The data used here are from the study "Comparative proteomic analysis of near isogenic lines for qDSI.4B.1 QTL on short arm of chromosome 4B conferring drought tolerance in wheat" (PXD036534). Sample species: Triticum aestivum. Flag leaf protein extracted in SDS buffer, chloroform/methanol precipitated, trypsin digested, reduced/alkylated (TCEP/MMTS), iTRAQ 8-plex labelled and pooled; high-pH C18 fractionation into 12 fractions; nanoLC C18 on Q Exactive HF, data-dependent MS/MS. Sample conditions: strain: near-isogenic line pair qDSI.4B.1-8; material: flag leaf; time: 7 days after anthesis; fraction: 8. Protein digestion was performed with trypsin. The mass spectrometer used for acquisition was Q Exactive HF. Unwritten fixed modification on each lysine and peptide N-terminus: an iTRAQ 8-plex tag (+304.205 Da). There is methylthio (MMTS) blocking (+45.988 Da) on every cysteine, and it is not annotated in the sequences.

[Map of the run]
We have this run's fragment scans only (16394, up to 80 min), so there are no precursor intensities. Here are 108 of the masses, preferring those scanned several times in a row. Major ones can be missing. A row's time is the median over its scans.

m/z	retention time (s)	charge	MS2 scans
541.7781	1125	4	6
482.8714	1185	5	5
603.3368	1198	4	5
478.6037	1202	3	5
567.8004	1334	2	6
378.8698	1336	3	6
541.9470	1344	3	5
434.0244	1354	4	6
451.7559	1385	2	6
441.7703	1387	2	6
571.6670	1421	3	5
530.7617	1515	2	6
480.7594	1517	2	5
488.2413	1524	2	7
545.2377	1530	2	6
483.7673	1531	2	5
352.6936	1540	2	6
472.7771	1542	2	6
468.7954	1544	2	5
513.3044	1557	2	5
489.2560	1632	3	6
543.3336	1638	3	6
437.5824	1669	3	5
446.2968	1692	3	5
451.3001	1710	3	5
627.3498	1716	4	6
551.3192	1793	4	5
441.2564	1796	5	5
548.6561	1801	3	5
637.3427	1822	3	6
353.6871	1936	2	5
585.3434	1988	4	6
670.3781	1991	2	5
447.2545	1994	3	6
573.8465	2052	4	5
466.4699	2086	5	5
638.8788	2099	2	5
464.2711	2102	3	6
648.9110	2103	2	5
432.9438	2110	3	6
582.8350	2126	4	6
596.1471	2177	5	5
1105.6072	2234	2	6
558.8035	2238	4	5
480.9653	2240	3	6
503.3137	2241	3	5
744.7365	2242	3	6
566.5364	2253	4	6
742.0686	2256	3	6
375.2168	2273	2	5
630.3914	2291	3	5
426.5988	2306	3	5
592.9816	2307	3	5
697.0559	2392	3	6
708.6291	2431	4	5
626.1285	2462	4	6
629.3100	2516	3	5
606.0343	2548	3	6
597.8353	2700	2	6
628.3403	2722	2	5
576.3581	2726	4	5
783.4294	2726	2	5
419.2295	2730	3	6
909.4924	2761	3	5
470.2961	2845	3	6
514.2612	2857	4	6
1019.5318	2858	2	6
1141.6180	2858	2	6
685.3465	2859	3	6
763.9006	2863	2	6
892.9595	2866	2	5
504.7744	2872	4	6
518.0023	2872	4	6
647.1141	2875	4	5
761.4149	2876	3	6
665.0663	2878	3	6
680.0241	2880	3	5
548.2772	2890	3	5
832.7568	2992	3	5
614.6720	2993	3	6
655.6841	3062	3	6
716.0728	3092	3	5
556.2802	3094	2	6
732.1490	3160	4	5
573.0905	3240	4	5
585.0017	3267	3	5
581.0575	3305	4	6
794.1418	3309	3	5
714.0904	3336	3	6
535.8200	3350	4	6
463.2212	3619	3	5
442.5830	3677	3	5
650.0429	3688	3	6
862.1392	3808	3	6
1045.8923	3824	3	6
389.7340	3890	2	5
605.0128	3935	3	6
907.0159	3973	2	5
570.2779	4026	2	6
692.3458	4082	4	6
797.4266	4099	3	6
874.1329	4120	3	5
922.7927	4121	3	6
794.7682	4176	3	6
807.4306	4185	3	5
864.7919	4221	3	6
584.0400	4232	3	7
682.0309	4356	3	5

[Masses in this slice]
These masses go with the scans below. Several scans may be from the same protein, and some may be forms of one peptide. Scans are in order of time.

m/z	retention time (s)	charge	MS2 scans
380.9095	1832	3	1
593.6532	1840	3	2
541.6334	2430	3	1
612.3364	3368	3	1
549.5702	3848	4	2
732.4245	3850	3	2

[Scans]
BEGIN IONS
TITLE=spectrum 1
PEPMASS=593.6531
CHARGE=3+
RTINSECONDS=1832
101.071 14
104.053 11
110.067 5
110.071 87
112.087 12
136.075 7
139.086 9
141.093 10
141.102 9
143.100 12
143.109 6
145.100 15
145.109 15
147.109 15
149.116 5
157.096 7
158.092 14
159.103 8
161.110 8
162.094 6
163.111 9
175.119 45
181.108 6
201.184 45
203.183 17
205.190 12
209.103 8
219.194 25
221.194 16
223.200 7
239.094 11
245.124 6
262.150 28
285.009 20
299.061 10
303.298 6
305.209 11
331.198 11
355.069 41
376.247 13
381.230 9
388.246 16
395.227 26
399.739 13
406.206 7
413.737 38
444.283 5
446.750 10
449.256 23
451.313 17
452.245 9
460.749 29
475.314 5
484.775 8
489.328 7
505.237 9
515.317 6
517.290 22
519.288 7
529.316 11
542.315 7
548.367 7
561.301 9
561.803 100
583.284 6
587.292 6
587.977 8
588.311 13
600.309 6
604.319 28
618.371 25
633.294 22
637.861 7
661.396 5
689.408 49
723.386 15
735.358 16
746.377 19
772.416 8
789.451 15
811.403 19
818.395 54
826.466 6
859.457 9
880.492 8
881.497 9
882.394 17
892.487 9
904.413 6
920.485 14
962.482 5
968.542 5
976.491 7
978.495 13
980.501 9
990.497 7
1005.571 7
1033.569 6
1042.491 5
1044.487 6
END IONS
Assigned peaks: 175.119 -> y1 +R; 262.150 -> y2 +S; 505.237 -> y4 +NE; 633.294 -> y5 +Q; 746.377 -> y6 +I; 859.457 -> y7 +L; 990.497 -> y8 +M; 661.396 -> b3 +RAE; 331.198 -> b3^2+; 789.451 -> b4 +Q; 395.227 -> b4^2+; 920.485 -> b5 +M; 460.749 -> b5^2+; 1033.569 -> b6 +L; 517.290 -> b6^2+; 637.861 -> b8^2+ +IQ; 158.092 -> y1-NH3; 245.124 -> y2-NH3; 515.317 -> b2-NH3; 772.416 -> b4-NH3; 1005.571 -> a6; 587.977 -> precursor-NH3^3+; 101.071 -> immonium Q; 104.053 -> immonium M; 112.087 -> immonium R-NH3; 588.311 -> precursor-NH3^3+ isotope
Best hit: RAEQMLIQNESR (secure)

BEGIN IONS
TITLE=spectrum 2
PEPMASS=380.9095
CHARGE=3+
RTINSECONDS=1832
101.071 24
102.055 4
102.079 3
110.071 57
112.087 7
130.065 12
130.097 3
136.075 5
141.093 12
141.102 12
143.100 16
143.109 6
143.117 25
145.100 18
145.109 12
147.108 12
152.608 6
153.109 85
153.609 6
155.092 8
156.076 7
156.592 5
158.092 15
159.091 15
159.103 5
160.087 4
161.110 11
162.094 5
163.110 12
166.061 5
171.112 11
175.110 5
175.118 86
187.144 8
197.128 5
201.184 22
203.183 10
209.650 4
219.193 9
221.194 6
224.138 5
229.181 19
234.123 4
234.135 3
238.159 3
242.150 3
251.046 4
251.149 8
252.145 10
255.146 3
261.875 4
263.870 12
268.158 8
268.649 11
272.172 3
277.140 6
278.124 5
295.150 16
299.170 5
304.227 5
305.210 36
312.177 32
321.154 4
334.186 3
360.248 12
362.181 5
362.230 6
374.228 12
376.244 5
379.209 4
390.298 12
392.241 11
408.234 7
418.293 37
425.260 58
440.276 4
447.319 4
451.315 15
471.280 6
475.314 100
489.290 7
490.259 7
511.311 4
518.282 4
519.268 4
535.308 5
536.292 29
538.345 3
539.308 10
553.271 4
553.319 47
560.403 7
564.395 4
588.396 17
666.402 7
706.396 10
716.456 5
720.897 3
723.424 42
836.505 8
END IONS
Assigned peaks: 175.118 -> y1 +R; 312.177 -> y2 +H; 156.592 -> y2^2+; 425.260 -> y3 +L; 553.319 -> y4 +Q; 666.402 -> y5 +L; 723.424 -> y6 +G; 418.293 -> b1 +I; 475.314 -> b2 +G; 588.396 -> b3 +L; 716.456 -> b4 +Q; 158.092 -> y1-NH3; 295.150 -> y2-NH3; 408.234 -> y3-NH3; 535.308 -> y4-H2O; 536.292 -> y4-NH3; 268.649 -> y4-NH3^2+; 706.396 -> y6-NH3; 390.298 -> a1; 447.319 -> a2; 560.403 -> a3; 143.117 -> internal-GL-CO; 171.112 -> internal-GL; 242.150 -> internal-LQ; 251.149 -> internal-LH; 299.170 -> internal-GLQ; 379.209 -> internal-QLH; 101.071 -> immonium Q; 110.071 -> immonium H; 112.087 -> immonium R-NH3; 305.210 -> whole tag
Best hit: IGLQLHR (uncertain) or IGIQLHR (uncertain)

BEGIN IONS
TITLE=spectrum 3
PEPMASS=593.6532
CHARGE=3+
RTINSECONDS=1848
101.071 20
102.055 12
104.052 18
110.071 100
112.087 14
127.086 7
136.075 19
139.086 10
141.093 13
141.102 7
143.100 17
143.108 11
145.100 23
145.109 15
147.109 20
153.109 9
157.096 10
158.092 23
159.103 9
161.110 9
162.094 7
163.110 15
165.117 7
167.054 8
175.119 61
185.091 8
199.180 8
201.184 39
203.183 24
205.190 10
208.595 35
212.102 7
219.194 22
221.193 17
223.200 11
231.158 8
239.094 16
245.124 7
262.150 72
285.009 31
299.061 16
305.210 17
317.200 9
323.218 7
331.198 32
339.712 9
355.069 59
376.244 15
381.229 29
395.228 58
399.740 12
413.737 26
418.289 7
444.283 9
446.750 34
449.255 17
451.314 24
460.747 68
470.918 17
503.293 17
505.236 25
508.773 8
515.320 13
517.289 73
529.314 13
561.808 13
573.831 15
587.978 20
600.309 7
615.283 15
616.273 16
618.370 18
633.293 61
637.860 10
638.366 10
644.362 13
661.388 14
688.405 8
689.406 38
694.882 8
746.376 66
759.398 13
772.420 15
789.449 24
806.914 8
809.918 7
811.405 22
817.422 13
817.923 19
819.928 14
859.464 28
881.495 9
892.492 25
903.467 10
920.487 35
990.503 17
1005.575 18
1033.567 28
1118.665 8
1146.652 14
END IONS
The same precursor as scan 1 and at about the same time. Shared peaks include scan 1's b8^2+, y1, y2, y4, y5, y6, y7 and y8.
Assigned peaks: 175.119 -> y1 +R; 262.150 -> y2 +S; 505.236 -> y4 +NE; 633.293 -> y5 +Q; 746.376 -> y6 +I; 859.464 -> y7 +L; 990.503 -> y8 +M; 231.158 -> b1^2+ +R; 661.388 -> b3 +AE; 331.198 -> b3^2+; 789.449 -> b4 +Q; 395.228 -> b4^2+; 920.487 -> b5 +M; 460.747 -> b5^2+; 1033.567 -> b6 +L; 517.289 -> b6^2+; 1146.652 -> b7 +I; 573.831 -> b7^2+; 637.860 -> b8^2+ +Q; 694.882 -> b9^2+ +N; 759.398 -> b10^2+ +E; 158.092 -> y1-NH3; 245.124 -> y2-NH3; 615.283 -> y5-H2O; 616.273 -> y5-NH3; 515.320 -> b2-NH3; 644.362 -> b3-NH3; 772.420 -> b4-NH3; 903.467 -> b5-NH3; 508.773 -> b6-NH3^2+; 892.492 -> a5; 1005.575 -> a6; 1118.665 -> a7; 587.978 -> precursor-NH3^3+; 101.071 -> immonium Q; 102.055 -> immonium E; 104.052 -> immonium M; 112.087 -> immonium R-NH3; 305.210 -> whole tag; 638.366 -> b8^2+ isotope
Best hit: RAEQMLIQNESR (secure)

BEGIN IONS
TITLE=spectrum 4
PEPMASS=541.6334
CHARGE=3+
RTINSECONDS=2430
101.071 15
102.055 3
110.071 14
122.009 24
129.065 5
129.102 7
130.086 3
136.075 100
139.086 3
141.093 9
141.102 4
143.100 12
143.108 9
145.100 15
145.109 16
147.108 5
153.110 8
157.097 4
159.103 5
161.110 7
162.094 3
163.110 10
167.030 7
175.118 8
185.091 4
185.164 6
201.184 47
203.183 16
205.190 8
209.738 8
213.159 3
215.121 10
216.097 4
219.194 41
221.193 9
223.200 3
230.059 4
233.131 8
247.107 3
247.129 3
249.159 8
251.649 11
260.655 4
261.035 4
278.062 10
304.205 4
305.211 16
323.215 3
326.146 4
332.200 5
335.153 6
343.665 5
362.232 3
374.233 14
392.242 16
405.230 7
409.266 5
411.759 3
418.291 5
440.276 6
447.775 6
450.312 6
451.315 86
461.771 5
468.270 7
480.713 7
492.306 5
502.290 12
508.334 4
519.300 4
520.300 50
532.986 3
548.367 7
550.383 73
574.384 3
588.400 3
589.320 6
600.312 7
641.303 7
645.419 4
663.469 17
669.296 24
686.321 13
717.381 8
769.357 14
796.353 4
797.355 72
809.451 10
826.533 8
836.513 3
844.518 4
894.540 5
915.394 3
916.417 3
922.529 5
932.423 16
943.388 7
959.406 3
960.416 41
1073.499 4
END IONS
Assigned peaks: 451.315 -> y1 +K; 550.383 -> y2 +V; 663.469 -> y3 +I; 826.533 -> y4 +Y; 392.242 -> b1 +S; 520.300 -> b2 +Q; 669.296 -> b3 +C; 797.355 -> b4 +Q; 960.416 -> b5 +Y; 1073.499 -> b6 +I; 502.290 -> b2-H2O; 943.388 -> b5-NH3; 492.306 -> a2; 641.303 -> a3; 769.357 -> a4; 932.423 -> a5; 185.164 -> internal-IV-CO; 213.159 -> internal-IV; 278.062 -> internal-QC; 101.071 -> immonium Q; 136.075 -> immonium Y; 305.211 -> whole tag
Best hit: SQCQYIVK (secure)

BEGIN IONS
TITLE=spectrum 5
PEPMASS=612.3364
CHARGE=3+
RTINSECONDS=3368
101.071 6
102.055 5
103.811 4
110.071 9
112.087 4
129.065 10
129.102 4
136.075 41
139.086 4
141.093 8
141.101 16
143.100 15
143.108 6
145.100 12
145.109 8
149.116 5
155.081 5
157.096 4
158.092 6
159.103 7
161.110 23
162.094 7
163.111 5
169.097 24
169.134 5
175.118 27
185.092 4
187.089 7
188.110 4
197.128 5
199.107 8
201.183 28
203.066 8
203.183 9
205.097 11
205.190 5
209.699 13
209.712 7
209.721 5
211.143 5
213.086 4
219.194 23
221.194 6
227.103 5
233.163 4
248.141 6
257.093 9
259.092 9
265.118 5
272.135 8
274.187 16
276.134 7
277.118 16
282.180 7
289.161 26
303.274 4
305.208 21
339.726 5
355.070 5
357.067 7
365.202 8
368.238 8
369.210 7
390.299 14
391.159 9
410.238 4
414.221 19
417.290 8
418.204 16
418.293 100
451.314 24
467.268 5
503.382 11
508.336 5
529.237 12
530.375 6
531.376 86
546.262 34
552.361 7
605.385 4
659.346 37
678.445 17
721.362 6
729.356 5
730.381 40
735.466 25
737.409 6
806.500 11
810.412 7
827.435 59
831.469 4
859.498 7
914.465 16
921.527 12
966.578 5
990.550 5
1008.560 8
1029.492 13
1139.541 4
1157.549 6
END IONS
Assigned peaks: 175.118 -> y1 +R; 289.161 -> y2 +N; 418.204 -> y3 +E; 546.262 -> y4 +Q; 659.346 -> y5 +I; 730.381 -> y6 +A; 827.435 -> y7 +P; 414.221 -> y7^2+; 914.465 -> y8 +S; 1029.492 -> y9 +D; 1157.549 -> y11 +GA; 418.293 -> b1 +L; 531.376 -> b2 +I; 678.445 -> b3 +F; 735.466 -> b4 +G; 806.500 -> b5 +A; 921.527 -> b6 +D; 1008.560 -> b7 +S; 158.092 -> y1-NH3; 272.135 -> y2-NH3; 529.237 -> y4-NH3; 265.118 -> y4-NH3^2+; 810.412 -> y7-NH3; 1139.541 -> y11-H2O; 990.550 -> b7-H2O; 390.299 -> a1; 503.382 -> a2; 129.065 -> internal-GA; 141.101 -> internal-PA-CO; 157.096 -> internal-SP-CO; 169.097 -> internal-PA; 185.092 -> internal-SP; 203.066 -> internal-DS; 205.097 -> internal-FG; 276.134 -> internal-FGA; 282.180 -> internal-PAI; 369.210 -> internal-SPAI; 391.159 -> internal-FGAD; 410.238 -> internal-PAIQ; 101.071 -> immonium Q; 102.055 -> immonium E; 112.087 -> immonium R-NH3
Best hit: LIFGADSPAIQENR (secure)

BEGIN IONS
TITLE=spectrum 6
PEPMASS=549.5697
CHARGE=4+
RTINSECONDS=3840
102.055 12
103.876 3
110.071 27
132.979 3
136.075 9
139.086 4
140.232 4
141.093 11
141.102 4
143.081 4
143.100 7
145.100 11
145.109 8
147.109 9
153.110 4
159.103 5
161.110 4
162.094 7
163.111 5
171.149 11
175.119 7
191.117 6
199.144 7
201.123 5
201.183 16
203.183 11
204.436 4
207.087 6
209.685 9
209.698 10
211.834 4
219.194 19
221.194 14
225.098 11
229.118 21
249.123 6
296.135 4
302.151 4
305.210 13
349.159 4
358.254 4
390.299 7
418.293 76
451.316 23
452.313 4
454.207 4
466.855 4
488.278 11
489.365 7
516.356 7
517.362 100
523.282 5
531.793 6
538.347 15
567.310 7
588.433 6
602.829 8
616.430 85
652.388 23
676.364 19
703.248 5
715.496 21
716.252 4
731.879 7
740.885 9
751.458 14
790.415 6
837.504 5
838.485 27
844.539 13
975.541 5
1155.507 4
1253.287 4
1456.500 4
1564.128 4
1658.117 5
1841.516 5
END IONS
Assigned peaks: 451.316 -> y1 +K; 538.347 -> y2 +S; 652.388 -> y3 +N; 751.458 -> y4 +V; 838.485 -> y5 +S; 975.541 -> y6 +H; 488.278 -> y6^2+; 531.793 -> y7^2+ +S; 567.310 -> y8^2+ +A; 602.829 -> y9^2+ +A; 676.364 -> y10^2+ +F; 740.885 -> y11^2+ +E; 790.415 -> y12^2+ +V; 418.293 -> b1 +L; 517.362 -> b2 +V; 616.430 -> b3 +V; 715.496 -> b4 +V; 844.539 -> b5 +E; 523.282 -> y7-NH3^2+; 731.879 -> y11-H2O^2+; 390.299 -> a1; 489.365 -> a2; 588.433 -> a3; 143.081 -> internal-AA; 171.149 -> internal-VV-CO; 199.144 -> internal-VV; 201.123 -> internal-VE-CO; 207.087 -> internal-SH-H2O; 225.098 -> internal-SH; 229.118 -> internal-VE; 296.135 -> internal-ASH; 102.055 -> immonium E; 110.071 -> immonium H; 305.210 -> whole tag
Best hit: LVVVEFAASHSVNSK (secure)

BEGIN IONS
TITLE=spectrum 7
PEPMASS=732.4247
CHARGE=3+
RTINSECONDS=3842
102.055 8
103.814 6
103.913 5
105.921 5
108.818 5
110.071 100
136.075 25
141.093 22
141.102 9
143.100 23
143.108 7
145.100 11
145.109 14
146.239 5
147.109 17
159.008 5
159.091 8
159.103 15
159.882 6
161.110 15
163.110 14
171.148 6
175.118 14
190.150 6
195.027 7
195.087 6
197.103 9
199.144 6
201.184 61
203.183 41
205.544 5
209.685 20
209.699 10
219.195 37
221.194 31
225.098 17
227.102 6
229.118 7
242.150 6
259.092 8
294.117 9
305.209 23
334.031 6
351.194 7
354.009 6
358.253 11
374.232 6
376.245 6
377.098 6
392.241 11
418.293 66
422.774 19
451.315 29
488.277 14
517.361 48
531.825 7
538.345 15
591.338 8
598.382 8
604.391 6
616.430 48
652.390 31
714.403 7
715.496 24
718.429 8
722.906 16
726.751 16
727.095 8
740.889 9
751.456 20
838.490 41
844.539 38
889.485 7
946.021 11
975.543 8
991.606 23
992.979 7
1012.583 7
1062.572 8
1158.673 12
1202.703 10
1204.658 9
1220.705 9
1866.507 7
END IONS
Same neutral mass as scan 6, at another charge and at about the same time. Shared peaks include that scan's y1, y2, y3, y4, y5, y6, y6^2+ and y11^2+.
Assigned peaks: 451.315 -> y1 +K; 538.345 -> y2 +S; 652.390 -> y3 +N; 751.456 -> y4 +V; 838.490 -> y5 +S; 975.543 -> y6 +H; 488.277 -> y6^2+; 1062.572 -> y7 +S; 1204.658 -> y9 +AA; 740.889 -> y11^2+ +EF; 889.485 -> y14^2+ +VVV; 418.293 -> b1 +L; 517.361 -> b2 +V; 616.430 -> b3 +V; 715.496 -> b4 +V; 844.539 -> b5 +E; 991.606 -> b6 +F; 1220.705 -> b9 +AAS; 722.906 -> b11^2+ +HS; 1202.703 -> b9-H2O; 726.751 -> precursor-NH3^3+; 171.148 -> internal-VV-CO; 197.103 -> internal-SH-CO; 199.144 -> internal-VV; 225.098 -> internal-SH; 229.118 -> internal-VE; 102.055 -> immonium E; 110.071 -> immonium H; 305.209 -> whole tag
Best hit: LVVVEFAASHSVNSK (secure)

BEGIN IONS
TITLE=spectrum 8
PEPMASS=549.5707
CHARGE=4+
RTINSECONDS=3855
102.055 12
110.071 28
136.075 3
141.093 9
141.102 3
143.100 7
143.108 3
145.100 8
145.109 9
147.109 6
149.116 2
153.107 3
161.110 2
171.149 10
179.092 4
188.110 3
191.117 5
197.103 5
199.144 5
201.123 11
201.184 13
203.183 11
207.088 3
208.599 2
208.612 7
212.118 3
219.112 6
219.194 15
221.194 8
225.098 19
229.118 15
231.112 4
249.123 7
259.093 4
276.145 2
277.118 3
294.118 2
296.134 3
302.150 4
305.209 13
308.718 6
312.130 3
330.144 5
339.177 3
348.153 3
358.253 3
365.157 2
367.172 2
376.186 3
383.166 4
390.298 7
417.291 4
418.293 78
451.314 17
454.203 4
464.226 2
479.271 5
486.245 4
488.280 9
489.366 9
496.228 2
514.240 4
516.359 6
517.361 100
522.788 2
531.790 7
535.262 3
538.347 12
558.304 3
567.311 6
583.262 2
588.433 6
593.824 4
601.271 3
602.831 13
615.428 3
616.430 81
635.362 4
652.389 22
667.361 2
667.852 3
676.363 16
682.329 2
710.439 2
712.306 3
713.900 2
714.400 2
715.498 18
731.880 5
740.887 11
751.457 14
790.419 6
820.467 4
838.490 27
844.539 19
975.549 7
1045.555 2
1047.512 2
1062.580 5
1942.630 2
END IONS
Same neutral mass as scan 7, in a different charge state and at about the same time. The peaks in common include scan 7's y2, y3, y4, y5, y6, y6^2+, y7 and y11^2+.
Assigned peaks: 451.314 -> y1 +K; 538.347 -> y2 +S; 652.389 -> y3 +N; 751.457 -> y4 +V; 838.490 -> y5 +S; 975.549 -> y6 +H; 488.280 -> y6^2+; 1062.580 -> y7 +S; 531.790 -> y7^2+; 567.311 -> y8^2+ +A; 602.831 -> y9^2+ +A; 676.363 -> y10^2+ +F; 740.887 -> y11^2+ +E; 790.419 -> y12^2+ +V; 418.293 -> b1 +L; 517.361 -> b2 +V; 616.430 -> b3 +V; 715.498 -> b4 +V; 844.539 -> b5 +E; 635.362 -> y3-NH3; 479.271 -> y6-H2O^2+; 1045.555 -> y7-NH3; 522.788 -> y7-H2O^2+; 558.304 -> y8-H2O^2+; 593.824 -> y9-H2O^2+; 667.361 -> y10-H2O^2+; 667.852 -> y10-NH3^2+; 731.880 -> y11-H2O^2+; 713.900 -> b11-H2O^2+; 390.298 -> a1; 489.366 -> a2; 588.433 -> a3; 171.149 -> internal-VV-CO; 191.117 -> internal-FA-CO; 197.103 -> internal-SH-CO; 199.144 -> internal-VV; 201.123 -> internal-VE-CO; 207.088 -> internal-SH-H2O; 219.112 -> internal-FA; 225.098 -> internal-SH; 229.118 -> internal-VE; 249.123 -> internal-EF-CO; 277.118 -> internal-EF; 294.118 -> internal-SHS-H2O; 296.134 -> internal-ASH; 312.130 -> internal-SHS; 330.144 -> internal-EFA-H2O; 348.153 -> internal-EFA; 367.172 -> internal-AASH; 376.186 -> internal-VEF; 383.166 -> internal-ASHS; 102.055 -> immonium E; 110.071 -> immonium H; 305.209 -> whole tag; 714.400 -> b11-H2O^2+ isotope
Best hit: LVVVEFAASHSVNSK (secure)

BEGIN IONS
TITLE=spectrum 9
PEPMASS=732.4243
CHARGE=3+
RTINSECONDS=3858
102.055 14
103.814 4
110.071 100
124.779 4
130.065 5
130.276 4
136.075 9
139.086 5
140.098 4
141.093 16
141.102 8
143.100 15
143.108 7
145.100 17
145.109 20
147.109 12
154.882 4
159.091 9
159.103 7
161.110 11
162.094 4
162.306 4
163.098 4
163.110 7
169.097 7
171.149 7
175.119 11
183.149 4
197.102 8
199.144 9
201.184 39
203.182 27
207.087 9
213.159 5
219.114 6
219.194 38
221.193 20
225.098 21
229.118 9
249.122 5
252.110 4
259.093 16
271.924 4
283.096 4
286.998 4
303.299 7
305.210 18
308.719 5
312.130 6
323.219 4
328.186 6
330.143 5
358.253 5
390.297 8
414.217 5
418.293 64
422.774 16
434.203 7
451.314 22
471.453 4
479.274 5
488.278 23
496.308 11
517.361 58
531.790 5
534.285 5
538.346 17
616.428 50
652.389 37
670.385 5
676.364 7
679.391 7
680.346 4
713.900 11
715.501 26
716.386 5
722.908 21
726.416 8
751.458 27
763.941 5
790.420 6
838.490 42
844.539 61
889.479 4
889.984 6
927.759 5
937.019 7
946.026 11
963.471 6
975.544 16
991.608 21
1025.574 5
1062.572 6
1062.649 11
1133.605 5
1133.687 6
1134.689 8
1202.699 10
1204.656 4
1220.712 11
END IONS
The same precursor as scan 7 and at about the same time. Recurring here: scan 7's y3, y4, y5, y6, y6^2+, y7, y9 and y14^2+.
Assigned peaks: 451.314 -> y1 +K; 538.346 -> y2 +S; 652.389 -> y3 +N; 751.458 -> y4 +V; 838.490 -> y5 +S; 975.544 -> y6 +H; 488.278 -> y6^2+; 1062.572 -> y7 +S; 531.790 -> y7^2+; 1133.605 -> y8 +A; 1204.656 -> y9 +A; 676.364 -> y10^2+ +F; 790.420 -> y12^2+ +VE; 889.479 -> y14^2+ +VV; 418.293 -> b1 +L; 517.361 -> b2 +V; 616.428 -> b3 +V; 715.501 -> b4 +V; 844.539 -> b5 +E; 991.608 -> b6 +F; 1062.649 -> b7 +A; 1133.687 -> b8 +A; 1220.712 -> b9 +S; 679.391 -> b10^2+ +H; 722.908 -> b11^2+ +S; 479.274 -> y6-H2O^2+; 1202.699 -> b9-H2O; 670.385 -> b10-H2O^2+; 713.900 -> b11-H2O^2+; 390.297 -> a1; 726.416 -> precursor-H2O^3+; 171.149 -> internal-VV-CO; 197.102 -> internal-SH-CO; 199.144 -> internal-VV; 207.087 -> internal-SH-H2O; 219.114 -> internal-FA; 225.098 -> internal-SH; 229.118 -> internal-VE; 312.130 -> internal-SHS; 328.186 -> internal-VVE; 102.055 -> immonium E; 110.071 -> immonium H; 305.210 -> whole tag; 889.984 -> y14^2+ isotope; 1134.689 -> b8 isotope
Best hit: LVVVEFAASHSVNSK (secure)

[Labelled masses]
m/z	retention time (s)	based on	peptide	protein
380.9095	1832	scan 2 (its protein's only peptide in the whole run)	IGLQLHR (I or L uncertain)	phenylalanine--tRNA ligase (A0A9R1KYM7) (rests on one peptide)
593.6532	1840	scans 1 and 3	RAEQMLIQNESR	Aspartate aminotransferase (A0A9R1F7L7)
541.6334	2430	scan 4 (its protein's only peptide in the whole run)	SQCQYIVK	Peptidase A1 domain-containing protein (A0A3B6TRJ7) (rests on one peptide)
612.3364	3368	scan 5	LIFGADSPAIQENR	Aspartate aminotransferase (A0A9R1F7L7)
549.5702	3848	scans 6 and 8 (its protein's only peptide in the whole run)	LVVVEFAASHSVNSK	Thioredoxin domain-containing protein (A0A9R1MWD0) (rests on one peptide)
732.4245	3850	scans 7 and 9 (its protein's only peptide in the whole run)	LVVVEFAASHSVNSK	Thioredoxin domain-containing protein (A0A9R1MWD0) (rests on one peptide)

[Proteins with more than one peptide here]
- Scans 1, 3 and 5: 2 peptides of Aspartate aminotransferase (CFC21_036329, A0A9R1F7L7). These scans cover residues 36-47 and 67-80 of its 387 residues.